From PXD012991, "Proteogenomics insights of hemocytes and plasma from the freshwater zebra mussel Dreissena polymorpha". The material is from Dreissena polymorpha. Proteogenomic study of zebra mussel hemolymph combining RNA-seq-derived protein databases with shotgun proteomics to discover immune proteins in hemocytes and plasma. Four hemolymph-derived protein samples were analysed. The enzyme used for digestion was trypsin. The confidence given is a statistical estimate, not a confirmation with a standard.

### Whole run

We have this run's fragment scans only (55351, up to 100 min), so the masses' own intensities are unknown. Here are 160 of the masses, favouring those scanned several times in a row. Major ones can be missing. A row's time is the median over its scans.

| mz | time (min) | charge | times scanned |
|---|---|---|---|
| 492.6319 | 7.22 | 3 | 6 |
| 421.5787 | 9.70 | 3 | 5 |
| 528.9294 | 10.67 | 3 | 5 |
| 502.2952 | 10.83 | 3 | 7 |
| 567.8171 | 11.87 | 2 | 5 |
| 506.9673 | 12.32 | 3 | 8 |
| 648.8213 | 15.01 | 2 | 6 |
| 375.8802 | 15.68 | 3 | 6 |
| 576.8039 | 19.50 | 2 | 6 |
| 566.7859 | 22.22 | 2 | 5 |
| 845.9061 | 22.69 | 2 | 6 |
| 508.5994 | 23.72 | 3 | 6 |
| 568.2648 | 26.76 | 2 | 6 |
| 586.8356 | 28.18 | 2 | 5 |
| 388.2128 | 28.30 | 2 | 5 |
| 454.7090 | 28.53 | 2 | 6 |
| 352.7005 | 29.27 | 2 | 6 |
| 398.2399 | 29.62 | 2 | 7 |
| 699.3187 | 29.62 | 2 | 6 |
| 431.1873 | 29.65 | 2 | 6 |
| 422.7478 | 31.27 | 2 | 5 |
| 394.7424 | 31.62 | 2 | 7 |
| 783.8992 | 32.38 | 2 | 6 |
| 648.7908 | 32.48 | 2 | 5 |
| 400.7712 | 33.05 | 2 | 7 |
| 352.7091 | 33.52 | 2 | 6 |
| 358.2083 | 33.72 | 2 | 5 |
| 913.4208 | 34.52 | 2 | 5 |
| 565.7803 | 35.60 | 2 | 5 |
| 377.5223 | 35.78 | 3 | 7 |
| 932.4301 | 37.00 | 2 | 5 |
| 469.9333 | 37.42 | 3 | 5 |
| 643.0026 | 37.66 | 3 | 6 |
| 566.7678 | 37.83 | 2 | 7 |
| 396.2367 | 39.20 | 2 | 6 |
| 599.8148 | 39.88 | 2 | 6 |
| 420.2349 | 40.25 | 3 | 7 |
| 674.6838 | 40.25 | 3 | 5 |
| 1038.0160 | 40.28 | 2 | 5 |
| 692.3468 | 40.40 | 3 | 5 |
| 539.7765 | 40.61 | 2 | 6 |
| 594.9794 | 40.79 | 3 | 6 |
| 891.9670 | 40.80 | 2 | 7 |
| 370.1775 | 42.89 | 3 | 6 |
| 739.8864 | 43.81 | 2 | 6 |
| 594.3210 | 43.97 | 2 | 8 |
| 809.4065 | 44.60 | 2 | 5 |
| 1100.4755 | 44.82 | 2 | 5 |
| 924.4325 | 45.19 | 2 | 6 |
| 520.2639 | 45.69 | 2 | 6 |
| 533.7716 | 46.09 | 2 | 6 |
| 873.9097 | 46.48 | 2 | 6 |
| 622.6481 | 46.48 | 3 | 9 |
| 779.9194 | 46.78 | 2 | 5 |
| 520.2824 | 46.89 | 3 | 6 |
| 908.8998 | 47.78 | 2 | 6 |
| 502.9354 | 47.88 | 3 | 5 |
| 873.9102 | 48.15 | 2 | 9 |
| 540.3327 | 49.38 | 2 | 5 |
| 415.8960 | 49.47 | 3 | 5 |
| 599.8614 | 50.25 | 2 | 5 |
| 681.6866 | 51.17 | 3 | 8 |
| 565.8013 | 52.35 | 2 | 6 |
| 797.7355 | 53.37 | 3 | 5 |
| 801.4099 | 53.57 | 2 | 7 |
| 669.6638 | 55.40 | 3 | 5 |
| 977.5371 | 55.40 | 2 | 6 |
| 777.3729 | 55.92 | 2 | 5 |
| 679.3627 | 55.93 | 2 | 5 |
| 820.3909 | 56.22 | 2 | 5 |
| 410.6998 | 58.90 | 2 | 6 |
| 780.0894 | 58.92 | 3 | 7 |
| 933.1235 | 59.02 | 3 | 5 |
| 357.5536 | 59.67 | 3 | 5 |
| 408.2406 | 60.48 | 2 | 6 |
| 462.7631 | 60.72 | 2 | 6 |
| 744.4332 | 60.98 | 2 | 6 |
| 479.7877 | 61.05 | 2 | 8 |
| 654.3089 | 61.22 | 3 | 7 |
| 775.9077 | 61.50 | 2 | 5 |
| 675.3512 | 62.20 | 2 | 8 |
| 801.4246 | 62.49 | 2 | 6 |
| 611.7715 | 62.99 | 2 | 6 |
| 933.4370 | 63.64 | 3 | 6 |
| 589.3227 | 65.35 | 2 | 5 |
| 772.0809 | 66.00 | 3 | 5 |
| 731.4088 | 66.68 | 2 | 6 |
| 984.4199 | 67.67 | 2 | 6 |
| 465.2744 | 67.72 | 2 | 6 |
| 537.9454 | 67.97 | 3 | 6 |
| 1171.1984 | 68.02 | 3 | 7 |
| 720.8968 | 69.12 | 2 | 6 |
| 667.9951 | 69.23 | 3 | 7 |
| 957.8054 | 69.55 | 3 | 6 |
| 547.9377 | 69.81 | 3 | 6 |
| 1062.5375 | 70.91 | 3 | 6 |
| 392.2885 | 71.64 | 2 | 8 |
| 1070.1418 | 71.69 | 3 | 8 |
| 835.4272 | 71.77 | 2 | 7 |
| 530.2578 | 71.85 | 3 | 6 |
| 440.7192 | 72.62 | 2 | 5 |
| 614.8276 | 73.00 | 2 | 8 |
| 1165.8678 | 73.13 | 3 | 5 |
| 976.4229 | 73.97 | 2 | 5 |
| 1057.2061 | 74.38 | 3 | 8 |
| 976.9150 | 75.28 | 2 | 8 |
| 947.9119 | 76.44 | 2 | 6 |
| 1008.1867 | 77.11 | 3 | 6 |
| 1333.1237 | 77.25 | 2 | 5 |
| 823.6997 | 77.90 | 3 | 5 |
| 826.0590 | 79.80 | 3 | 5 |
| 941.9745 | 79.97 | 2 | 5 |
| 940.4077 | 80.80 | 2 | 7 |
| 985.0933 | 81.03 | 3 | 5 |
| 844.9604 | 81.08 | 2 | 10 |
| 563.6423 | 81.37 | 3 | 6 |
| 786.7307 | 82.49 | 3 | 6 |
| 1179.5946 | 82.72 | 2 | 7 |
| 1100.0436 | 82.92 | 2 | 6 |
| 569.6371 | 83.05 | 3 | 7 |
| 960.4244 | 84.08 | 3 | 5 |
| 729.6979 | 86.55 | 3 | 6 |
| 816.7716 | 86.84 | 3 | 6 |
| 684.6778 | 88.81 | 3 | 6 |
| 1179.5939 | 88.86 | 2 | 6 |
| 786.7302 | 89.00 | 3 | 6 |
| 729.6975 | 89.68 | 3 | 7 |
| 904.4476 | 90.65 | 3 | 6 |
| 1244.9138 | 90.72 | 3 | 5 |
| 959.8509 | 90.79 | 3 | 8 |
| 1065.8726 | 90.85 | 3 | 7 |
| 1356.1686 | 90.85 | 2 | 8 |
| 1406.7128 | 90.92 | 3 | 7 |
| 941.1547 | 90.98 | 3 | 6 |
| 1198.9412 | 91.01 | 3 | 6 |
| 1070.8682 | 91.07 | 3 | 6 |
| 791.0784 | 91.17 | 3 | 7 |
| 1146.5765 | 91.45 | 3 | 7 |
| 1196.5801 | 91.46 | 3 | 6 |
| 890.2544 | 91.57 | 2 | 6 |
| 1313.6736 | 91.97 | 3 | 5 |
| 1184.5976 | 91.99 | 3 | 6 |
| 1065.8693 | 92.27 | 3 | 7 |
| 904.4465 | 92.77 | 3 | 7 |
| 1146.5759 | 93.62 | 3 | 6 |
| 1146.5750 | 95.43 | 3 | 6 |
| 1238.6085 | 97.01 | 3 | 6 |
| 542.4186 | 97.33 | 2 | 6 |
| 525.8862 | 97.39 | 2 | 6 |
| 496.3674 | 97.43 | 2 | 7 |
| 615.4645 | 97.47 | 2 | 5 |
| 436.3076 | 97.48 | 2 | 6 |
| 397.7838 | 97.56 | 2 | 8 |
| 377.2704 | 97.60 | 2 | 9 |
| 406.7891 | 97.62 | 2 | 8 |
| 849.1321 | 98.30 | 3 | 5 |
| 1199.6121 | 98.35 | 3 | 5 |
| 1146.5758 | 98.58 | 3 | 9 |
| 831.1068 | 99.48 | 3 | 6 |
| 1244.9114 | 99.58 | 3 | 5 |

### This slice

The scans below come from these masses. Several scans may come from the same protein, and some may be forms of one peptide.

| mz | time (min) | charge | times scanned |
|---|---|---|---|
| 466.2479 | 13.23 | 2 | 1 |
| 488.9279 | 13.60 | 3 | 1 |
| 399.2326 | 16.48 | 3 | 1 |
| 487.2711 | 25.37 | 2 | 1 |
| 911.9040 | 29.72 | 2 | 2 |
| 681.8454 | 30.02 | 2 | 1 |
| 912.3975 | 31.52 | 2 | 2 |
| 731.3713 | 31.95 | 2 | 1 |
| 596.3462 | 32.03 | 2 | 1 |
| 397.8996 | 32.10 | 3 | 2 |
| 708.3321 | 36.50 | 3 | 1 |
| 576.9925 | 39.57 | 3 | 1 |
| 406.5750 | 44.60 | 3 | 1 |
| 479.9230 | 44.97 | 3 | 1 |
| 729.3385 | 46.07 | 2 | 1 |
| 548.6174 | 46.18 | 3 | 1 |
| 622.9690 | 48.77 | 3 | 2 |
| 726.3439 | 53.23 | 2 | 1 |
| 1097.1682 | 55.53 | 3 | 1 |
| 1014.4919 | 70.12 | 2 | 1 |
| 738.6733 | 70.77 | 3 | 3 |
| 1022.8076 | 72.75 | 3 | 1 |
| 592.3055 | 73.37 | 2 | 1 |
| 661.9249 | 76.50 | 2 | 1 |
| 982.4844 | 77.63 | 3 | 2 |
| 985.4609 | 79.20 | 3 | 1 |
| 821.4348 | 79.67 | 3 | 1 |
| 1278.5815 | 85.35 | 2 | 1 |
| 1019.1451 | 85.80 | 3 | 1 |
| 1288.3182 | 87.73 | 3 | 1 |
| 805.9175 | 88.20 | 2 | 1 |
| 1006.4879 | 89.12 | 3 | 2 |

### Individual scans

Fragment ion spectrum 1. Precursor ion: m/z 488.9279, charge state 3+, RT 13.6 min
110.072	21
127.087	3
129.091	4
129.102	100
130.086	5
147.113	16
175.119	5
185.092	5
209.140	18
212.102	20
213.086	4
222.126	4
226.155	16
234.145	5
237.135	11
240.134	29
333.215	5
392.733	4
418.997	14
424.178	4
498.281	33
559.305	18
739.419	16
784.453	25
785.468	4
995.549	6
Peak annotations: {"y1": 147.113, "y2": 234.145, "y3": 333.215, "y5": 559.305, "y7": 784.453, "y7 2+": 392.733, "y9": 995.549, "y9 2+": 498.281, "y1-H2O": 129.102, "y1-NH3": 130.086, "b2-H2O": 240.134}
Plausible peptides:
1) EKPDPNPKPEVSK [high, 99%]
From: K Homology domain-containing protein (DPMN_093923, A0A9D4L6N8)

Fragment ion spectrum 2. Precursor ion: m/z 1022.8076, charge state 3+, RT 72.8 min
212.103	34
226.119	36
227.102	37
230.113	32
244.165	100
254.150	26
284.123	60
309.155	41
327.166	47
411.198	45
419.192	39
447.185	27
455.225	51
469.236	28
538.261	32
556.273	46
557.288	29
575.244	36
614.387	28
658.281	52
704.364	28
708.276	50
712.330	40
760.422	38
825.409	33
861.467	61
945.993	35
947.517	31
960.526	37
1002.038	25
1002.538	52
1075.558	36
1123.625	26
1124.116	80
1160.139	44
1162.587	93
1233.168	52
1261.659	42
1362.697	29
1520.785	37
Peak annotations: {"y7": 760.422, "y8": 861.467, "y9": 960.526, "y10": 1075.558, "y11": 1162.587, "y12": 1261.659, "y13": 1362.697, "y15": 1520.785, "b5": 658.281, "b13-H2O 2+": 708.276}
Plausible peptides:
1) DYEIHHGGC(cam)GGYSIGTTVSDVTGVMIGQR [fairly high, 90%]
From: Sushi domain-containing protein (DPMN_100300, A0A9D4LH93)

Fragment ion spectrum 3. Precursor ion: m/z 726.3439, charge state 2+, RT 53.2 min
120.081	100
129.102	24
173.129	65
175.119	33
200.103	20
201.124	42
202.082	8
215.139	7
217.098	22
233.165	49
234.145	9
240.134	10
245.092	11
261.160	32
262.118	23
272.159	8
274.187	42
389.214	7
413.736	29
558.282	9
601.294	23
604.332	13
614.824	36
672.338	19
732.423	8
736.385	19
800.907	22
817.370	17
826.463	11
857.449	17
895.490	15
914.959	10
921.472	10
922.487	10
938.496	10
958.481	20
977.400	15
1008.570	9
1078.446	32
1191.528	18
Peak annotations: {"y1": 175.119, "y2": 274.187, "y3": 389.214, "y5": 601.294, "y7": 817.370, "y8": 977.400, "y9": 1078.446, "y10": 1191.528, "b2": 261.160, "a2": 233.165, "internal-IT": 215.139, "immonium F": 120.081}
Plausible peptides:
1) FIITC(cam)SEPDDVR [high, 99%]
From: Sushi domain-containing protein (DPMN_100300, A0A9D4LH93)

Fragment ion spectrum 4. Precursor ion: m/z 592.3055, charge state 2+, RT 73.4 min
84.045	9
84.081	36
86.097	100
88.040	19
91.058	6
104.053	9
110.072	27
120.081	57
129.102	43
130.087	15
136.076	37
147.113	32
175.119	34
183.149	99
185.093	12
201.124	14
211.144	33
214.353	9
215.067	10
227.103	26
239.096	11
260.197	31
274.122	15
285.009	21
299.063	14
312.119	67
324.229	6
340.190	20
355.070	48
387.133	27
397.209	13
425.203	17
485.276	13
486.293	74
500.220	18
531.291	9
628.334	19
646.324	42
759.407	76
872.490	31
Peak annotations: {"y1": 147.113, "y2": 260.197, "y4": 486.293, "y5": 646.324, "y6": 759.407, "y7": 872.490, "y8 2+": 485.276, "b2": 215.067, "b3": 312.119, "b4": 425.203, "y1-H2O": 129.102, "y1-NH3": 130.087, "a4": 397.209, "internal-PI-CO": 183.149, "internal-PI": 211.144, "internal-PE": 227.103, "internal-LC(cam)": 274.122, "internal-PIL": 324.229, "internal-PEI": 340.190, "internal-C(cam)PE": 387.133, "internal-LC(cam)PE": 500.220, "immonium E-H2O": 84.045, "immonium K-NH3": 84.081, "immonium L/I": 86.097, "immonium D": 88.040}
Plausible peptides:
1) (ac)-GDPILC(cam)PEIK [high, 99%]
From: Aldehyde dehydrogenase domain-containing protein (DPMN_137924, A0A9D4G3C8)

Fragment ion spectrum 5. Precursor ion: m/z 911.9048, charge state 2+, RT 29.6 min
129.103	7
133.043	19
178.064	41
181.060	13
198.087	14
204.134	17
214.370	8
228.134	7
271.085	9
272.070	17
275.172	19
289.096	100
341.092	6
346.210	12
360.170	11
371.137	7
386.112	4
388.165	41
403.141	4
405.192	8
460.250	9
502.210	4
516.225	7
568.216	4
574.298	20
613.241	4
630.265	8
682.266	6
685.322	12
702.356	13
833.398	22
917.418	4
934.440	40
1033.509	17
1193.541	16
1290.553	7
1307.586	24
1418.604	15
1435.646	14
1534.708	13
Peak annotations: {"y2": 204.134, "y3": 275.172, "y4": 346.210, "y5": 460.250, "y6": 574.298, "y7": 702.356, "y8": 833.398, "y9": 934.440, "y10": 1033.509, "y11": 1193.541, "y12": 1307.586, "y13": 1435.646, "y14": 1534.708, "b2": 289.096, "b3": 388.165, "b4": 516.225, "b5": 630.265, "y1-H2O": 129.103, "y7-NH3": 685.322, "y9-NH3": 917.418, "y12-NH3": 1290.553, "y13-NH3": 1418.604, "b2-H2O": 271.085, "b2-NH3": 272.070, "b3-NH3": 371.137, "b5-NH3": 613.241, "a1": 133.043, "a3": 360.170, "internal-QV": 228.134, "internal-QNC(cam)": 403.141, "internal-VQNC(cam)": 502.210}
Plausible peptides:
1) C(cam)QVQNC(cam)VTMQNNAAGK [high, 99%]
From: Sushi domain-containing protein (DPMN_100300, A0A9D4LH93)

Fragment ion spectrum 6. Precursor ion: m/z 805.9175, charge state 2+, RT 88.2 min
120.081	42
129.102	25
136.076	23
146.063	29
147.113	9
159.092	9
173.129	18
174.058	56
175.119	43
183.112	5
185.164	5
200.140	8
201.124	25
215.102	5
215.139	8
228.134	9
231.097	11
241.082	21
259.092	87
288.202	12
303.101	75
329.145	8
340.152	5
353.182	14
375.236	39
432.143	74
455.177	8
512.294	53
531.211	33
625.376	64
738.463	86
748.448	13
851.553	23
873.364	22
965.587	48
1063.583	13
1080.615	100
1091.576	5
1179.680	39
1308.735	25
Peak annotations: {"y1": 175.119, "y2": 288.202, "y3": 375.236, "y4": 512.294, "y5": 625.376, "y6": 738.463, "y7": 851.553, "y8": 965.587, "y9": 1080.615, "y10": 1179.680, "y11": 1308.735, "b1": 174.058, "b2": 303.101, "b3": 432.143, "b4": 531.211, "b7": 873.364, "y9-NH3": 1063.583, "a1": 146.063, "internal-SL-CO": 173.129, "internal-SL-H2O": 183.112, "internal-NI-CO": 200.140, "internal-SL": 201.124, "internal-VD": 215.102, "internal-NI": 228.134, "internal-EE-CO": 231.097, "internal-EE-H2O": 241.082, "internal-EE": 259.092, "internal-VDN": 329.145}
Plausible peptides:
1) (ac)-MEEVDNIILHSLR [high, 99%]
From: Coiled-coil domain-containing protein 22 homolog (DPMN_115673, A0A9D4KMD1)

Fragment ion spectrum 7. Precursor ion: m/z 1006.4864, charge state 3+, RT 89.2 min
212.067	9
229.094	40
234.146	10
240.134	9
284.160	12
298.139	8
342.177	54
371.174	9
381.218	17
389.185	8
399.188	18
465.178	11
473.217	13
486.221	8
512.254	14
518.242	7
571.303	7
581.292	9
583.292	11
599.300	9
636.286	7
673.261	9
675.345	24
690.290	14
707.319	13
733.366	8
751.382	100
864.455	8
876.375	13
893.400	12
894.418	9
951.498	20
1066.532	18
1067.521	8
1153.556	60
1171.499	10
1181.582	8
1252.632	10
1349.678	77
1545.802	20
Peak annotations: {"y2": 234.146, "y3": 381.218, "y4": 512.254, "y5": 583.292, "y7": 751.382, "y8": 864.455, "y9": 951.498, "y10": 1066.532, "y11": 1153.556, "y12": 1252.632, "y13": 1349.678, "y13 2+": 675.345, "y15": 1545.802, "b2": 229.094, "b3": 342.177, "b4": 473.217, "b5": 636.286, "b6": 707.319, "b7": 893.400, "b9": 1171.499, "y7-H2O": 733.366, "b2-NH3": 212.067, "b6-NH3": 690.290, "b7-NH3": 876.375, "internal-PAA": 240.134, "internal-PVS": 284.160, "internal-PAAM": 371.174, "internal-PVSD": 399.188, "internal-WYD": 465.178, "internal-PVSDS": 486.221, "internal-PAAMF": 518.242}
Plausible peptides:
1) NNLMYAWYDLSTPVPVSDSLPAAMFSK [high, 99%]
From: Sushi domain-containing protein (DPMN_100300, A0A9D4LH93)

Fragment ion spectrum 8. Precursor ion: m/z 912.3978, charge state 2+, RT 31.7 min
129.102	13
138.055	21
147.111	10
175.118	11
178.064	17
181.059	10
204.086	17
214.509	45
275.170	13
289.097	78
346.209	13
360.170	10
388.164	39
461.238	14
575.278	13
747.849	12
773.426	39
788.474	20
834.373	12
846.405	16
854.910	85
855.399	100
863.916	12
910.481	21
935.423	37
Relative to scan 5, this peptide measures about 0.99 Da heavier. Recurring here: scan 5's b2, b3, y3 and y4. Moved by the same mass: that scan's y5 to 461.238, y6 to 575.278, y8 to 834.373, y9 to 935.423.
Peak annotations: {"y1": 147.111, "y3": 275.170, "y4": 346.209, "y5": 461.238, "y6": 575.278, "y8": 834.373, "y9": 935.423, "b2": 289.097, "b3": 388.164, "y1-H2O": 129.102, "a3": 360.170}
Plausible peptides:
1) C(cam)QVQNC(cam)VTMQNN(deam)AAGK [fairly high, 90%]
2) C(cam)QVQNC(cam)VTMQN(deam)NAAGK [very low, 10%]
From: Sushi domain-containing protein (DPMN_100300, A0A9D4LH93)

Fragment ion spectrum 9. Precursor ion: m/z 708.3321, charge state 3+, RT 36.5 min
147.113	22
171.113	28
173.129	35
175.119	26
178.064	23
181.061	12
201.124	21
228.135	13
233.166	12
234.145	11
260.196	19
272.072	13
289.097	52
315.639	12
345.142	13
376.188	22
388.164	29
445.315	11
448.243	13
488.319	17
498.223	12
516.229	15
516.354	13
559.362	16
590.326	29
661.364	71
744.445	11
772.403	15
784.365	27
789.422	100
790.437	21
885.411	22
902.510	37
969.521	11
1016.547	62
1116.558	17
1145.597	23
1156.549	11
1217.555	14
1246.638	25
Peak annotations: {"y1": 147.113, "y2": 260.196, "y4": 488.319, "y5": 559.362, "y7": 744.445, "b2": 289.097, "b3": 388.164, "b4": 516.229, "y9-NH3": 969.521, "y10-NH3": 1116.558, "b2-NH3": 272.072}
Plausible peptides:
1) C(cam)QVQNC(cam)VTM(ox)QNNAAGK(carb)LK [very low, 35%]
From: Sushi domain-containing protein (DPMN_100300, A0A9D4LH93), if the peptide is right

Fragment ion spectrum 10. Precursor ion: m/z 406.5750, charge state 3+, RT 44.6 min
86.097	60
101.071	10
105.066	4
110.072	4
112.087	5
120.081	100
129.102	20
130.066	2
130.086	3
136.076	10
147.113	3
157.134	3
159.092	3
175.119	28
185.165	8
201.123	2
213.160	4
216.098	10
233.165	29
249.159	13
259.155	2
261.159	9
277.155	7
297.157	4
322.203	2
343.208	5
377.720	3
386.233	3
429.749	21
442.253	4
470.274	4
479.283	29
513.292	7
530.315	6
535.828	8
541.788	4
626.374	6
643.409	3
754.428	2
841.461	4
Peak annotations: no ion series assigned
Plausible peptides: unassigned

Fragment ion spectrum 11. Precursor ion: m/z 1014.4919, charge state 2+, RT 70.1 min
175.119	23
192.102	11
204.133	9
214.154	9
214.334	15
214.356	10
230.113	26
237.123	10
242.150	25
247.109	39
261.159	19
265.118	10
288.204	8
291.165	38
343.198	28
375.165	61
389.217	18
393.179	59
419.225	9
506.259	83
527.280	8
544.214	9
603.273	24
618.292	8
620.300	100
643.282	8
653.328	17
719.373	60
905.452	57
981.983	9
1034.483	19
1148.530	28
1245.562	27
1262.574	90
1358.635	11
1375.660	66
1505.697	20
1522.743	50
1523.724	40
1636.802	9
Peak annotations: {"y2": 204.133, "y3": 291.165, "y4": 419.225, "y6": 620.300, "y7": 719.373, "y8": 905.452, "y9": 1034.483, "y10": 1148.530, "y11": 1262.574, "y12": 1375.660, "b2": 265.118, "b3": 393.179, "b4": 506.259, "b5": 653.328, "b12": 1522.743, "y6-NH3": 603.273, "y11-NH3": 1245.562, "y12-NH3": 1358.635, "b2-H2O": 247.109, "b3-H2O": 375.165, "b12-NH3": 1505.697, "a2": 237.123, "internal-QL-CO": 214.154, "internal-TQ": 230.113, "internal-QL": 242.150, "internal-LF": 261.159, "internal-TQL": 343.198, "internal-QLF": 389.217, "internal-NNEW": 544.214}
Plausible peptides:
1) YTQLFINNEWVNSQSGK [high, 99%]
From: Aldehyde dehydrogenase domain-containing protein (DPMN_137924, A0A9D4G3C8)

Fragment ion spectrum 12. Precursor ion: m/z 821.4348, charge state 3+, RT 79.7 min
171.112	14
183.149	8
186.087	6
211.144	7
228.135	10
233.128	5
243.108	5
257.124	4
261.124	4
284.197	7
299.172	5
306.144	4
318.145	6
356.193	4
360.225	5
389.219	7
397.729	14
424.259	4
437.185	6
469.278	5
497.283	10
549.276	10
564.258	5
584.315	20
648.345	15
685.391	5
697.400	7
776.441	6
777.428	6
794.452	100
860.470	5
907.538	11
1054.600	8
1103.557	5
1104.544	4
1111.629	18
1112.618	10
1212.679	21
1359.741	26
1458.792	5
Peak annotations: {"y3": 360.225, "y4": 497.283, "y5": 584.315, "y6": 697.400, "y7": 794.452, "y7 2+": 397.729, "y8": 907.538, "y9": 1054.600, "y10": 1111.629, "y11": 1212.679, "y12": 1359.741, "b2": 171.112, "b3": 284.197, "b5": 469.278, "b11": 1103.557, "y7-H2O": 776.441, "y7-NH3": 777.428, "y7-NH3 2+": 389.219, "internal-IP-CO": 183.149, "internal-NA": 186.087, "internal-IP": 211.144, "internal-LN": 228.135, "internal-PY-CO": 233.128, "internal-NAA": 257.124, "internal-PY": 261.124, "internal-LNA": 299.172, "internal-FTG": 306.144, "internal-GPY": 318.145, "internal-PLSHN": 549.276, "internal-PLSHNV": 648.345}
Plausible peptides:
1) GILNAAM(ox)GPYVFTGFIPLSHNVK [high, 99%]
From: Sushi domain-containing protein (DPMN_100300, A0A9D4LH93)

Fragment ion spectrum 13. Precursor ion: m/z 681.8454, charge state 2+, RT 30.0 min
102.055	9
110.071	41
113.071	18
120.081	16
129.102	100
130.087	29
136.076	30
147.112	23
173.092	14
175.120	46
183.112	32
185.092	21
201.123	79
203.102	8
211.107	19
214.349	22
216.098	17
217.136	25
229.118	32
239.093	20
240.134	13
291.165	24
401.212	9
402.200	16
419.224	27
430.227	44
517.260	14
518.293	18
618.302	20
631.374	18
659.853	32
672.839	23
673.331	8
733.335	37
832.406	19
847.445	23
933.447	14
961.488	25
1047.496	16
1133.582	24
Peak annotations: {"y1": 147.112, "y5": 517.260, "y6": 618.302, "y7": 733.335, "y8": 832.406, "y10": 1047.496, "b2": 203.102, "b4": 430.227, "b9": 933.447, "y1-H2O": 129.102, "y1-NH3": 130.087, "b2-H2O": 185.092, "prec-H2O 2+": 672.839, "prec-NH3 2+": 673.331, "immonium E": 102.055}
Plausible peptides:
1) TTLNTVDTSPGEK [fairly high, 90%]
From: ADP-ribosylation factor GTPase-activating protein 1 (DPMN_082731, A0A9D4BHR2)
Probably co-isolated: EVATNSELVQSGK (2+), giving b2 229.118, y3 291.165, y4 419.224, y5 518.293, y6 631.374, y8 847.445, y9 961.488, y11 1133.582

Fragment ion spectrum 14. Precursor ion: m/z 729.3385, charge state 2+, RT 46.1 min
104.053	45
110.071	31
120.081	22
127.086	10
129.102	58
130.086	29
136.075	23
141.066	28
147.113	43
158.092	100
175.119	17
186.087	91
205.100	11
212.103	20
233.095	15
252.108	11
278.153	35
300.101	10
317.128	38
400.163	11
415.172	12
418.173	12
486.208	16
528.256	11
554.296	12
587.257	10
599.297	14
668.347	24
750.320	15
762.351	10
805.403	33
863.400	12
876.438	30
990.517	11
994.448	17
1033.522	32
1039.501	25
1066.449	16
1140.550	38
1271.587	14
Peak annotations: no ion series assigned
Plausible peptides: unassigned
Seems to contain ions of: NAMTYAHNYLMK (2+), giving y1 147.113, b2 186.087, y2 278.153, b3 317.128, b4 418.173, y5 668.347, y6 805.403, y7 876.438, y8 1039.501, y9 1140.550, y10 1271.587

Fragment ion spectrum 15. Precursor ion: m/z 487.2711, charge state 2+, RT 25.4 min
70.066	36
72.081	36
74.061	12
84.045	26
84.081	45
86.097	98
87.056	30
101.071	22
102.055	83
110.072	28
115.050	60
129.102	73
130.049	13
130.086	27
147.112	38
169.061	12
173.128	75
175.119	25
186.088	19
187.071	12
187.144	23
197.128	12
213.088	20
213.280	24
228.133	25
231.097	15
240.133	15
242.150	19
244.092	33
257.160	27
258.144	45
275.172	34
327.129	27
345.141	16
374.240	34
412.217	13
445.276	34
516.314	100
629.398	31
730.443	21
Peak annotations: {"y1": 147.112, "y2": 275.172, "y3": 374.240, "y4": 445.276, "y5": 516.314, "y6": 629.398, "y7": 730.443, "b2": 115.050, "b3": 244.092, "b4": 345.141, "y1-H2O": 129.102, "y1-NH3": 130.086, "y2-H2O": 257.160, "y2-NH3": 258.144, "b4-H2O": 327.129, "a2": 87.056, "internal-GE-H2O": 169.061, "internal-GE": 187.071, "internal-ET-H2O": 213.088, "internal-VQ": 228.133, "internal-ET": 231.097, "internal-AAV": 242.150, "immonium V": 72.081, "immonium T": 74.061, "immonium E-H2O": 84.045, "immonium K-NH3": 84.081, "immonium L/I": 86.097, "immonium Q": 101.071, "immonium E": 102.055}
Plausible peptides:
1) GGETIAAVQK [high, 99%]
From: K Homology domain-containing protein (DPMN_093923, A0A9D4L6N8)

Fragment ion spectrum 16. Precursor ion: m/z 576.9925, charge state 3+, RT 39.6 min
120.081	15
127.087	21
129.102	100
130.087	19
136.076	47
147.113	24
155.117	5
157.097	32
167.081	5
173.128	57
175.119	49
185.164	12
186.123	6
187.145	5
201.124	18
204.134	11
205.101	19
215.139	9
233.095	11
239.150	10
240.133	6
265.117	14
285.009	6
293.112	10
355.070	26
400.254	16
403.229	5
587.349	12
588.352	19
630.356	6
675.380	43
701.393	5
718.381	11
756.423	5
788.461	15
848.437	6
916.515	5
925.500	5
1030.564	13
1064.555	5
Peak annotations: {"y1": 175.119, "y3": 403.229, "y5": 588.352, "y6": 675.380, "y7": 788.461, "y8": 916.515, "y9": 1030.564, "b2": 201.124, "y13-NH3 2+": 756.423, "a2": 173.128}
Plausible peptides:
1) TVQKEINQLSGKLDR [high, 99%]
From: Coiled-coil domain-containing protein 22 homolog (DPMN_115673, A0A9D4KMD1)

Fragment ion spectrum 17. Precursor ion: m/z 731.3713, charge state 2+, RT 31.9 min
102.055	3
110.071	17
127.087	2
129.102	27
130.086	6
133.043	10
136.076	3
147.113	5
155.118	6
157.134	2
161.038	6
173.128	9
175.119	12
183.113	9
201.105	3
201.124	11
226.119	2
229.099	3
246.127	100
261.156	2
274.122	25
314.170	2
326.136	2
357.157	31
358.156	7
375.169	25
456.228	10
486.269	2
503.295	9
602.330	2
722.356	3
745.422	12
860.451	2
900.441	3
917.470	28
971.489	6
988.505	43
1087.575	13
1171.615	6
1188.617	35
Peak annotations: {"y1": 147.113, "y4": 503.295, "y6": 745.422, "y7": 860.451, "y8": 917.470, "y9": 988.505, "y10": 1087.575, "y11": 1188.617, "b2": 274.122, "b3": 375.169, "y1-H2O": 129.102, "y1-NH3": 130.086, "y4-NH3": 486.269, "y8-NH3": 900.441, "y9-NH3": 971.489, "b3-H2O": 357.157, "b4-H2O": 456.228, "a1": 133.043, "a2": 246.127, "internal-TV-CO": 173.128, "internal-TV-H2O": 183.113, "internal-TV": 201.124, "immonium E": 102.055}
Plausible peptides:
1) C(cam)ITVAGDLENNKK [high, 99%]
From: K Homology domain-containing protein (DPMN_093923, A0A9D4L6N8)

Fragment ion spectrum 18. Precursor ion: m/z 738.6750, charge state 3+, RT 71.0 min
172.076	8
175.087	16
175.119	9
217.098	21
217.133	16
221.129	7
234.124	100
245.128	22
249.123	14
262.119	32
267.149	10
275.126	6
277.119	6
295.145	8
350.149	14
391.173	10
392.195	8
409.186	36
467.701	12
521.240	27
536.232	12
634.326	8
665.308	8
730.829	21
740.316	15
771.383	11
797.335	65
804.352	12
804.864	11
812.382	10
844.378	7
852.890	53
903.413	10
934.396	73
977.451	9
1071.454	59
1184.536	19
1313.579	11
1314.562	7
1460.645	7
Peak annotations: {"y1": 175.119, "y7": 740.316, "y8": 797.335, "y9": 934.396, "y9 2+": 467.701, "y10": 1071.454, "y10 2+": 536.232, "y11": 1184.536, "y12": 1313.579, "y13": 1460.645, "y13 2+": 730.829, "y15 2+": 852.890, "b2": 262.119, "b3": 409.186, "y2-NH3": 245.128, "y3-NH3": 392.195, "y15-NH3 2+": 844.378, "b3-H2O": 391.173, "a2": 234.124, "internal-FT-CO": 221.129, "internal-FT": 249.123, "internal-FF-CO": 267.149, "internal-HH": 275.126, "internal-FE": 277.119, "internal-FF": 295.145, "internal-PFFE": 521.240, "internal-PFFEI": 634.326, "internal-PFFEIH": 771.383}
Plausible peptides:
1) NFFTPFFEIHHGGC(cam)GGFSR [fairly high, 90%]
From: Sushi domain-containing protein (DPMN_100300, A0A9D4LH93)

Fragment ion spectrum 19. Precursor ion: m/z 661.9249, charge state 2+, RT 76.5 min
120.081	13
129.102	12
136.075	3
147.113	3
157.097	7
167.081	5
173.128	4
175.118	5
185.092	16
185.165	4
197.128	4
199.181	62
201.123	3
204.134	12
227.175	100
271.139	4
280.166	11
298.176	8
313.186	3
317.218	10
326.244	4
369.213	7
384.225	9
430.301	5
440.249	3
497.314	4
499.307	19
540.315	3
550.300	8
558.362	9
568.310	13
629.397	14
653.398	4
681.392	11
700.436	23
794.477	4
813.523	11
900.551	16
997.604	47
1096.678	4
Peak annotations: {"y1": 147.113, "y2": 204.134, "y3": 317.218, "y4": 430.301, "y6": 558.362, "y7": 629.397, "y8": 700.436, "y9": 813.523, "y10": 900.551, "y11": 997.604, "y11 2+": 499.307, "y12": 1096.678, "b2": 227.175, "b3": 326.244, "y1-H2O": 129.102, "a2": 199.181, "internal-PS-CO": 157.097, "internal-PS-H2O": 167.081, "internal-SI-CO": 173.128, "internal-PS": 185.092, "internal-VP": 197.128, "internal-SI": 201.123, "internal-AAGA": 271.139, "internal-PSI-H2O": 280.166, "internal-PSI": 298.176, "internal-IAAG": 313.186, "internal-PSIA": 369.213, "internal-PSIAA": 440.249}
Plausible peptides:
1) ILVPSIAAGAIIGK [high, 99%]
From: K Homology domain-containing protein (DPMN_093923, A0A9D4L6N8)

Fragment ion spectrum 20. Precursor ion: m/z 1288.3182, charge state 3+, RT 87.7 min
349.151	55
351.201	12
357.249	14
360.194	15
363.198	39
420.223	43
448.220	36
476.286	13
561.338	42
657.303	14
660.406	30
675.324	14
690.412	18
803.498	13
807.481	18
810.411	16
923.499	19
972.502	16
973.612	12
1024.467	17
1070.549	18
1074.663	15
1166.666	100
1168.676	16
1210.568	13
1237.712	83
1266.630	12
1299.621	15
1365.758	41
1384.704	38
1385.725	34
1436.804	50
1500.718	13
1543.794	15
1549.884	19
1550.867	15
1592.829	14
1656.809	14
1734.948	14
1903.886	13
Peak annotations: {"y3": 357.249, "y5": 561.338, "y6": 660.406, "y7": 807.481, "y10": 1166.666, "y11": 1237.712, "b3": 349.151, "b4": 448.220, "b9": 972.502, "y27-NH3 2+": 1500.718, "a4": 420.223, "internal-PYV": 360.194}
Plausible peptides:
1) FSNVPLSVQFNANVEYQGPINSAM(ox)APYVFVGFIPK via the M+2 peak [low, 60%]
2) FSNVPLSVQFNANVEYQGPIN(deam)SAM(ox)APYVFVGFIPK via the M+1 peak [very low, 10%]
3) FSNVPLSVQFN(deam)ANVEYQGPINSAM(ox)APYVFVGFIPK via the M+1 peak [very low, 5%]
4) FSNVPLSVQFNAN(deam)VEYQGPINSAM(ox)APYVFVGFIPK via the M+1 peak [very low, 5%]
From: Sushi domain-containing protein (DPMN_100300, A0A9D4LH93)

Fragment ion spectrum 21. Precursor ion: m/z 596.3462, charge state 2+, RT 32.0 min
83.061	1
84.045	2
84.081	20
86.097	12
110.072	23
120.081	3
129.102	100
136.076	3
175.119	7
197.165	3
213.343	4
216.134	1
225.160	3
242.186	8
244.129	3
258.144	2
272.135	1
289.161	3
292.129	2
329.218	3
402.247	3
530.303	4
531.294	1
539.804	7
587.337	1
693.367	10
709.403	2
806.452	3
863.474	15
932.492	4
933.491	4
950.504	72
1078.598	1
Peak annotations: {"y1": 175.119, "y2": 289.161, "y3": 402.247, "y4": 530.303, "y5": 693.367, "y6": 806.452, "y7": 863.474, "y8": 950.504, "y9": 1078.598, "y9 2+": 539.804, "b2": 242.186, "b3": 329.218, "y2-NH3": 272.135, "y8-H2O": 932.492, "y9-NH3 2+": 531.294, "b2-NH3": 225.160, "prec-H2O 2+": 587.337, "internal-KS": 216.134, "internal-SGL": 258.144, "internal-YQ": 292.129, "immonium Q-NH3": 84.045, "immonium K-NH3": 84.081, "immonium L/I": 86.097, "immonium Y": 136.076, "y8-H2O 13C": 933.491}
Plausible peptides:
1) LKSGLYQINR [high, 99%]
From: Sushi domain-containing protein (DPMN_100300, A0A9D4LH93)

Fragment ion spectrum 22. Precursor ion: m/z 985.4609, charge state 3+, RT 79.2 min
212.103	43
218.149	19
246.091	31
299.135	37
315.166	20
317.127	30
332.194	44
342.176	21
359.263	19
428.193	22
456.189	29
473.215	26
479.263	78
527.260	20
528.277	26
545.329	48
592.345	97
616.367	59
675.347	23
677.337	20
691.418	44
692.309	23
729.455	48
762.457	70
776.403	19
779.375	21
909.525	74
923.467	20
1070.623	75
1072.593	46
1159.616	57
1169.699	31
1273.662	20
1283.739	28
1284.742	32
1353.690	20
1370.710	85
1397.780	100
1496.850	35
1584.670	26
Peak annotations: {"y2": 218.149, "y3": 332.194, "y4": 479.263, "y5": 592.345, "y6": 691.418, "y7": 762.457, "y8": 909.525, "y9": 1072.593, "y10": 1159.616, "y11": 1273.662, "y12": 1370.710, "b5": 528.277, "b6": 675.347, "b7": 776.403, "b8": 923.467, "b14": 1584.670, "y3-NH3": 315.166, "y12-NH3": 1353.690, "y12-NH3 2+": 677.337, "internal-NP": 212.103, "internal-PNS": 299.135}
Plausible peptides:
1) VNGKEFTFTNC(cam)DGNPNSYFAVLFNAK [high, 99%]
From: Sushi domain-containing protein (DPMN_100300, A0A9D4LH93)
Probably co-isolated: GVMNAVNNVNNIIAGELVK (2+), giving y5 545.329, y6 616.367, y7 729.455, y10 1070.623, y11 1169.699, y12 1283.739, y13 1397.780, y14 1496.850

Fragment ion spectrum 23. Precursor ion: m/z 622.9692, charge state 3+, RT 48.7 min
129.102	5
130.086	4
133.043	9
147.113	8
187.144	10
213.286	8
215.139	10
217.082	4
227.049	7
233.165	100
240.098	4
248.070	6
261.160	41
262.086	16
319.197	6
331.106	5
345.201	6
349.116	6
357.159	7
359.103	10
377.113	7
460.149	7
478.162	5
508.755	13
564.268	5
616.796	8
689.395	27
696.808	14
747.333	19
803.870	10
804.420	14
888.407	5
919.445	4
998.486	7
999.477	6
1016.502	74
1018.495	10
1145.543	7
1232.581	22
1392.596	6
Compared with scan 3, the neutral mass is about 415.21 Da heavier. Recurring here: scan 3's b2. Shifted by that mass: scan 3's y2 to 689.395 (y6 here), y3 to 804.420 (y7 here), y5 to 1016.502 (y9 here), y7 to 1232.581 (y11 here), y8 to 1392.596 (y12 here).
Peak annotations: {"y1": 147.113, "y3": 319.197, "y6": 689.395, "y6 2+": 345.201, "y7": 804.420, "y8": 919.445, "y9": 1016.502, "y9 2+": 508.755, "y10": 1145.543, "y11": 1232.581, "y11 2+": 616.796, "y12": 1392.596, "y12 2+": 696.808, "y13 2+": 747.333, "y14 2+": 803.870, "b2": 261.160, "y1-H2O": 129.102, "y1-NH3": 130.086, "y9-H2O": 998.486, "y9-NH3": 999.477, "y10-H2O 2+": 564.268, "a2": 233.165, "internal-IT-CO": 187.144, "internal-IT": 215.139, "internal-SE": 217.082, "internal-C(cam)S": 248.070, "internal-TC(cam)": 262.086, "internal-TC(cam)S-H2O": 331.106, "internal-TC(cam)S": 349.116, "internal-C(cam)SE-H2O": 359.103, "internal-C(cam)SE": 377.113, "internal-TC(cam)SE": 478.162, "immonium C(cam)": 133.043}
Plausible peptides:
1) FIITC(cam)SEPDDVRDATK [high, 99%]
From: Sushi domain-containing protein (DPMN_100300, A0A9D4LH93)

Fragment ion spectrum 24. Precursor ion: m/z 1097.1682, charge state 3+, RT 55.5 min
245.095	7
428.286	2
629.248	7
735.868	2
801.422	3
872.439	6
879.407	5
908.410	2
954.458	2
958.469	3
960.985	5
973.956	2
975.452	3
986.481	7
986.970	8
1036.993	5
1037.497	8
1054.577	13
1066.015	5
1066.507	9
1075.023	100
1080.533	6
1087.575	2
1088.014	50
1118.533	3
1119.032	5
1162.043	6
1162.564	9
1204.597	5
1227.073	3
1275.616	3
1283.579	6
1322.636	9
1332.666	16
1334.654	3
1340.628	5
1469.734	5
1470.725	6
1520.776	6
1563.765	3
Peak annotations: {"y8": 801.422, "y12": 1204.597, "y14": 1332.666, "y15": 1469.734, "y20 2+": 986.481, "y21 2+": 1036.993, "y22 2+": 1118.533, "y23 2+": 1162.043, "y25 2+": 1283.579, "y21 2+ 13C": 1037.497, "y22 2+ 13C": 1119.032, "y15 13C": 1470.725}
Plausible peptides:
1) YGGSPM(ox)LNESYTGPQGYHGAQGFAAAQVGAER via the M+2 peak [fairly high, 85%]
From: K Homology domain-containing protein (DPMN_093923, A0A9D4L6N8)

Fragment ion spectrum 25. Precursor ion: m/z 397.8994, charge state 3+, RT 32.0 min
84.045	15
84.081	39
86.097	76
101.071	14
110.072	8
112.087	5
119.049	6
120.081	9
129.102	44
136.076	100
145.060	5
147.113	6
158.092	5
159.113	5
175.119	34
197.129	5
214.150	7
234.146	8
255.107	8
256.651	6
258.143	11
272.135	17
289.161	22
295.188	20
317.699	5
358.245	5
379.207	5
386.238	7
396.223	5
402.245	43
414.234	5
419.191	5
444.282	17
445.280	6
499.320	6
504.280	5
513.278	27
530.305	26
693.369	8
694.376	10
The same neutral mass as scan 21, in a different charge state and at about the same time. The peaks in common include scan 21's y1, y2, y3, y4 and y5.
Peak annotations: {"y1": 175.119, "y2": 289.161, "y3": 402.245, "y4": 530.305, "y5": 693.369, "b4": 386.238, "b5": 499.320, "y1-NH3": 158.092, "y2-NH3": 272.135, "y4-NH3": 513.278, "a4": 358.245, "internal-SG": 145.060, "internal-SGL": 258.143, "immonium Q-NH3": 84.045, "immonium K-NH3": 84.081, "immonium L/I": 86.097, "immonium Q": 101.071, "immonium R-NH3": 112.087, "immonium Y": 136.076}
Plausible peptides:
1) LKSGLYQINR [high, 98%]
From: Sushi domain-containing protein (DPMN_100300, A0A9D4LH93)

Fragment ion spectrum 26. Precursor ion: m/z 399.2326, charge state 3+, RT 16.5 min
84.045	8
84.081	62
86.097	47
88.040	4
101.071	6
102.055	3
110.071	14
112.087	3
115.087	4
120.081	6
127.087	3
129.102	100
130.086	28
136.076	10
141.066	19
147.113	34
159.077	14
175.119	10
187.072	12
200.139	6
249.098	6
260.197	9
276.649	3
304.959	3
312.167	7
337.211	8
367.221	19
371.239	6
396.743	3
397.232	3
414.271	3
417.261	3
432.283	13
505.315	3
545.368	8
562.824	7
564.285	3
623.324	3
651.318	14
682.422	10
Peak annotations: {"y1": 147.113, "y2": 260.197, "y4": 432.283, "y5": 545.368, "y6": 682.422, "y9 2+": 505.315, "y9 3+": 337.211, "y10 2+": 562.824, "b2": 187.072, "b6": 651.318, "y1-H2O": 129.102, "y1-NH3": 130.086, "y4-H2O": 414.271, "y7-H2O 2+": 396.743, "y7-NH3 2+": 397.232, "a2": 159.077, "a6": 623.324, "internal-AK": 200.139, "immonium Q-NH3": 84.045, "immonium K-NH3": 84.081, "immonium L/I": 86.097, "immonium D": 88.040, "immonium Q": 101.071, "immonium H": 110.071}
Plausible peptides:
1) ADAKQHIATLK [high, 99%]
From: Sushi domain-containing protein (DPMN_100300, A0A9D4LH93)

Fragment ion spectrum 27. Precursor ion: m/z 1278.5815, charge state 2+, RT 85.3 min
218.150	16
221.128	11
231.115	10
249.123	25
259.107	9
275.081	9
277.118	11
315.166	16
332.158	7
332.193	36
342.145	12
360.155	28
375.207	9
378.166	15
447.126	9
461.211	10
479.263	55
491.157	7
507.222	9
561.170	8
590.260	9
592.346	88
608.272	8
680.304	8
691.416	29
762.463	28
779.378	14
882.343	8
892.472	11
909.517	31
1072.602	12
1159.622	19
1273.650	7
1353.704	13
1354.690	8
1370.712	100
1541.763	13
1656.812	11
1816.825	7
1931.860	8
Compared with scan 22, this peptide measures about 398.21 Da lighter. Recurring here: scan 22's y5, y6, y7, y8, y9, y10, y11 and y12.
Peak annotations: {"y2": 218.150, "y3": 332.193, "y4": 479.263, "y5": 592.346, "y6": 691.416, "y7": 762.463, "y8": 909.517, "y9": 1072.602, "y10": 1159.622, "y11": 1273.650, "y12": 1370.712, "y14": 1541.763, "y15": 1656.812, "y16": 1816.825, "b2": 277.118, "b3": 378.166, "y3-NH3": 315.166, "y12-NH3": 1353.704, "b2-H2O": 259.107, "b3-H2O": 360.155, "b4-H2O": 507.222, "b5-H2O": 608.272, "b7-H2O": 882.343, "a2": 249.123, "internal-NC(cam)": 275.081, "internal-NC(cam)DG": 447.126, "internal-TNC(cam)D": 491.157, "internal-PNSYFA": 680.304}
Plausible peptides:
1) EFTFTNC(cam)DGNPNSYFAVLFNAK [high, 99%]
From: Sushi domain-containing protein (DPMN_100300, A0A9D4LH93)

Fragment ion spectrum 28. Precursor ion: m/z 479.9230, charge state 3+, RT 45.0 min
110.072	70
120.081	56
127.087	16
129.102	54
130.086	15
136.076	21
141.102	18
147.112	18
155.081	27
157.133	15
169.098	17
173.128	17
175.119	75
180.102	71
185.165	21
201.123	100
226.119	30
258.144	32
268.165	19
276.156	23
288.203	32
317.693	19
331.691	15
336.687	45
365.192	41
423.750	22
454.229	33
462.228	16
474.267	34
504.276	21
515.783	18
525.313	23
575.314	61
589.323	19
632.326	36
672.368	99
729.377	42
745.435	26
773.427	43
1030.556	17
Peak annotations: no ion series assigned
Plausible peptides: unidentified

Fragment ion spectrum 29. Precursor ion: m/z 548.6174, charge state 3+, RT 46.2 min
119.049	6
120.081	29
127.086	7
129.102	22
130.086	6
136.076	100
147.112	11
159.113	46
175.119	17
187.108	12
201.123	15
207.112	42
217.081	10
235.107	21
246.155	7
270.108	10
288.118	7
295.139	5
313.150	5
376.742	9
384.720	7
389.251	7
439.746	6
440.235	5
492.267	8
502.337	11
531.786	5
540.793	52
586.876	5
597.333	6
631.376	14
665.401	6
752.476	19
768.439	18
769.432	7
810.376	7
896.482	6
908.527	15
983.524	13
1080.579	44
Peak annotations: {"y1": 175.119, "y3": 389.251, "y4": 502.337, "y5": 631.376, "y6": 768.439, "y6 2+": 384.720, "y7": 896.482, "y8": 983.524, "y8 2+": 492.267, "y9": 1080.579, "y9 2+": 540.793, "y10 2+": 597.333, "b2": 235.107, "y7-H2O 2+": 439.746, "y7-NH3 2+": 440.235, "y9-H2O 2+": 531.786, "a2": 207.112, "internal-TD": 217.081, "internal-ATD-H2O": 270.108, "internal-ATD": 288.118, "internal-PSQ-H2O": 295.139, "internal-PSQ": 313.150, "immonium Y": 136.076}
Plausible peptides:
1) YATDIPSQHELTIR [high, 99%]
From: EH domain-binding protein 1 (DPMN_097012, A0A9D4LAH1)

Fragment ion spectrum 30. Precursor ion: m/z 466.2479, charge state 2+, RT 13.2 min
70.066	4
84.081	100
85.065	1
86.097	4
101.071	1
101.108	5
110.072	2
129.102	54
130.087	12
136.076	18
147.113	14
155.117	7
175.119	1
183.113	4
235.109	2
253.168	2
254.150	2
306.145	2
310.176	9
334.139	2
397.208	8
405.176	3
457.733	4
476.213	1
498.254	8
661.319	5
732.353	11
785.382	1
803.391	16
Peak annotations: {"y1": 147.113, "y2": 310.176, "y3": 397.208, "y4": 498.254, "y5": 661.319, "y6": 732.353, "y7": 803.391, "b7": 785.382, "y1-H2O": 129.102, "y1-NH3": 130.087, "b2-NH3": 183.113, "b3-H2O": 253.168, "b3-NH3": 254.150, "a1": 101.108, "prec-NH3 2+": 457.733, "internal-AAY": 306.145, "immonium K-NH3": 84.081, "immonium Y": 136.076}
Plausible peptides:
1) KAAYTSYK [high, 99%]
From: Sushi domain-containing protein (DPMN_100300, A0A9D4LH93)

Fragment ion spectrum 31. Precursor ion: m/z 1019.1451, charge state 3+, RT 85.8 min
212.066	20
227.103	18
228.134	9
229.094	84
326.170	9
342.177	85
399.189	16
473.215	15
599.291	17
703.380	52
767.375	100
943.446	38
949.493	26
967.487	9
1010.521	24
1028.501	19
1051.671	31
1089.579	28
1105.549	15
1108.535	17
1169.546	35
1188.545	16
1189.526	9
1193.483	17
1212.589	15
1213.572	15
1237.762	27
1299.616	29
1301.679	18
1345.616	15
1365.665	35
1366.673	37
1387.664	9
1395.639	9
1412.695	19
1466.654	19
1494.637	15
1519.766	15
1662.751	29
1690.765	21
Peak annotations: {"y5": 599.291, "y7": 767.375, "y9": 967.487, "y11": 1169.546, "y13": 1365.665, "b2": 229.094, "b3": 342.177, "b4": 473.215, "b9": 1193.483, "b12": 1494.637, "b14": 1690.765, "y7-CH4SO": 703.380, "y9-H2O": 949.493, "y11-CH4SO": 1105.549, "y13-CH4SO": 1301.679, "b2-NH3": 212.066, "a14": 1662.751, "internal-NL": 228.134, "internal-PVSD": 399.189, "y13 13C": 1366.673}
Plausible peptides:
1) NNLMYAWYDLSTPVPVSDSLPAAM(ox)FSK plus a sodium ion in place of a proton (+21.982 Da), site not determined [low, 40%]
From: Sushi domain-containing protein (DPMN_100300, A0A9D4LH93), if the peptide is right

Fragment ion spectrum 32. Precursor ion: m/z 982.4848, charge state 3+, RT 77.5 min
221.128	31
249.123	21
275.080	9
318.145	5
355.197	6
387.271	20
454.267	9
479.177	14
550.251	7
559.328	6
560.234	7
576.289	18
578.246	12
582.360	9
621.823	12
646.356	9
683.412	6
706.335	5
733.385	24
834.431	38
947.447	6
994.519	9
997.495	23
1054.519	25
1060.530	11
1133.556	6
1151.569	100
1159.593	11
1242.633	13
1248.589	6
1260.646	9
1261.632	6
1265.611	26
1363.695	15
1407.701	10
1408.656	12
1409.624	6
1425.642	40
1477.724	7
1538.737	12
Peak annotations: {"y3": 387.271, "y6": 646.356, "y7": 733.385, "y8": 834.431, "y9": 997.495, "y10": 1054.519, "y11": 1151.569, "y11 2+": 576.289, "y12": 1265.611, "y13": 1425.642, "y14": 1538.737, "b2": 249.123, "b4": 479.177, "b5": 578.246, "b6": 706.335, "b9": 947.447, "b10": 1060.530, "b11": 1159.593, "b12": 1260.646, "y11-H2O": 1133.556, "y12-NH3": 1248.589, "b5-H2O": 560.234, "b12-H2O": 1242.633, "b12-H2O 2+": 621.823, "a2": 221.128, "a5": 550.251, "internal-C(cam)N": 275.080, "internal-PGY": 318.145, "internal-PGSI": 355.197, "internal-PGSIV": 454.267}
Plausible peptides:
1) TFDDVKPGSIVTFIC(cam)NPGYTSSGDLVR [high, 99%]
From: Sushi domain-containing protein (DPMN_100300, A0A9D4LH93)

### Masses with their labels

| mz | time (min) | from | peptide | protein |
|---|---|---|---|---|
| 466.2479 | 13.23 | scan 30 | KAAYTSYK | Sushi domain-containing protein (A0A9D4LH93) |
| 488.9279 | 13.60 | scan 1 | EKPDPNPKPEVSK | K Homology domain-containing protein (A0A9D4L6N8) |
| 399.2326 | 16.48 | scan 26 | ADAKQHIATLK | Sushi domain-containing protein (A0A9D4LH93) |
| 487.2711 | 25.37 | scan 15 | GGETIAAVQK | K Homology domain-containing protein (A0A9D4L6N8) |
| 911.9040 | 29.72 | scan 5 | C(cam)QVQNC(cam)VTMQNNAAGK | Sushi domain-containing protein (A0A9D4LH93) |
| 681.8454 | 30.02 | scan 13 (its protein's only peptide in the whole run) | TTLNTVDTSPGEK | ADP-ribosylation factor GTPase-activating protein 1 (A0A9D4BHR2) (rests on one peptide) |
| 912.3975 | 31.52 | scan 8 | C(cam)QVQNC(cam)VTMQNN(deam)AAGK (site uncertain) | Sushi domain-containing protein (A0A9D4LH93) |
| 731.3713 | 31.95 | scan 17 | C(cam)ITVAGDLENNKK | K Homology domain-containing protein (A0A9D4L6N8) |
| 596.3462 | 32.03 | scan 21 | LKSGLYQINR | Sushi domain-containing protein (A0A9D4LH93) |
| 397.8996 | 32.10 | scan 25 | LKSGLYQINR | Sushi domain-containing protein (A0A9D4LH93) |
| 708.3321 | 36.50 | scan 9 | C(cam)QVQNC(cam)VTM(ox)QNNAAGK(carb)LK (only a guess) | Sushi domain-containing protein (A0A9D4LH93), if the peptide is right |
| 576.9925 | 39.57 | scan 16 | TVQKEINQLSGKLDR | Coiled-coil domain-containing protein 22 homolog (A0A9D4KMD1) |
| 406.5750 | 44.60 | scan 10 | not assigned | - |
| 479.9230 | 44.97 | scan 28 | not assigned | - |
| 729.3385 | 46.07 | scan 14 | not assigned | - |
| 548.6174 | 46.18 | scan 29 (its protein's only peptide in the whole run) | YATDIPSQHELTIR | EH domain-binding protein 1 (A0A9D4LAH1) (rests on one peptide) |
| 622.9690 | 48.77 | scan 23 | FIITC(cam)SEPDDVRDATK | Sushi domain-containing protein (A0A9D4LH93) |
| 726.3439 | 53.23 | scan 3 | FIITC(cam)SEPDDVR | Sushi domain-containing protein (A0A9D4LH93) |
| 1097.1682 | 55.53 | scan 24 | YGGSPM(ox)LNESYTGPQGYHGAQGFAAAQVGAER via the M+2 peak | K Homology domain-containing protein (A0A9D4L6N8) |
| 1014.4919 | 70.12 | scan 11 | YTQLFINNEWVNSQSGK | Aldehyde dehydrogenase domain-containing protein (A0A9D4G3C8) |
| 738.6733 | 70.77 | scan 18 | NFFTPFFEIHHGGC(cam)GGFSR | Sushi domain-containing protein (A0A9D4LH93) |
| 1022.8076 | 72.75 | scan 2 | DYEIHHGGC(cam)GGYSIGTTVSDVTGVMIGQR | Sushi domain-containing protein (A0A9D4LH93) |
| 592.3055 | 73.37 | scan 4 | (ac)-GDPILC(cam)PEIK | Aldehyde dehydrogenase domain-containing protein (A0A9D4G3C8) |
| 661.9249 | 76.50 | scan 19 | ILVPSIAAGAIIGK | K Homology domain-containing protein (A0A9D4L6N8) |
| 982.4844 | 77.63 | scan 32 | TFDDVKPGSIVTFIC(cam)NPGYTSSGDLVR | Sushi domain-containing protein (A0A9D4LH93) |
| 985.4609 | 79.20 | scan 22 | VNGKEFTFTNC(cam)DGNPNSYFAVLFNAK | Sushi domain-containing protein (A0A9D4LH93) |
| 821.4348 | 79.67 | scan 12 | GILNAAM(ox)GPYVFTGFIPLSHNVK | Sushi domain-containing protein (A0A9D4LH93) |
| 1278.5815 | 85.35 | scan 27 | EFTFTNC(cam)DGNPNSYFAVLFNAK | Sushi domain-containing protein (A0A9D4LH93) |
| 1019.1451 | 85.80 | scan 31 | NNLMYAWYDLSTPVPVSDSLPAAM(ox)FSK plus a sodium ion in place of a proton (+21.982 Da), site not determined (only a guess) | Sushi domain-containing protein (A0A9D4LH93), if the peptide is right |
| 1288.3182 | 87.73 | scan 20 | FSNVPLSVQFNANVEYQGPINSAM(ox)APYVFVGFIPK via the M+2 peak (uncertain) | Sushi domain-containing protein (A0A9D4LH93) |
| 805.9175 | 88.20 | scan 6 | (ac)-MEEVDNIILHSLR | Coiled-coil domain-containing protein 22 homolog (A0A9D4KMD1) |
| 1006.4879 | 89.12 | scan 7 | NNLMYAWYDLSTPVPVSDSLPAAMFSK | Sushi domain-containing protein (A0A9D4LH93) |

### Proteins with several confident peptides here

- Scans 1, 15, 17, 19 and 24: 5 peptides of K Homology domain-containing protein (DPMN_093923, A0A9D4L6N8). These scans cover residues 34-57, 102-114, 169-181 and 396-427 of its 541 residues.
- Scans 2, 3, 5, 7, 8, 12, 18, 20, 21, 22, 23, 25, 26, 27, 30 and 32: 14 peptides of Sushi domain-containing protein (DPMN_100300, A0A9D4LH93). These scans cover residues 92-102, 107-141, 213-231, 305-330, 411-433, 441-474 and 478-576 of its 611 residues. Scans 9 and 31 may belong here too.
- Scans 4 and 11: 2 peptides of Aldehyde dehydrogenase domain-containing protein (DPMN_137924, A0A9D4G3C8). These scans cover residues 2-28 of its 273 residues.
- Scans 6 and 16: 2 peptides of Coiled-coil domain-containing protein 22 homolog (DPMN_115673, A0A9D4KMD1). These scans cover residues 297-309 and 826-840 of its 934 residues.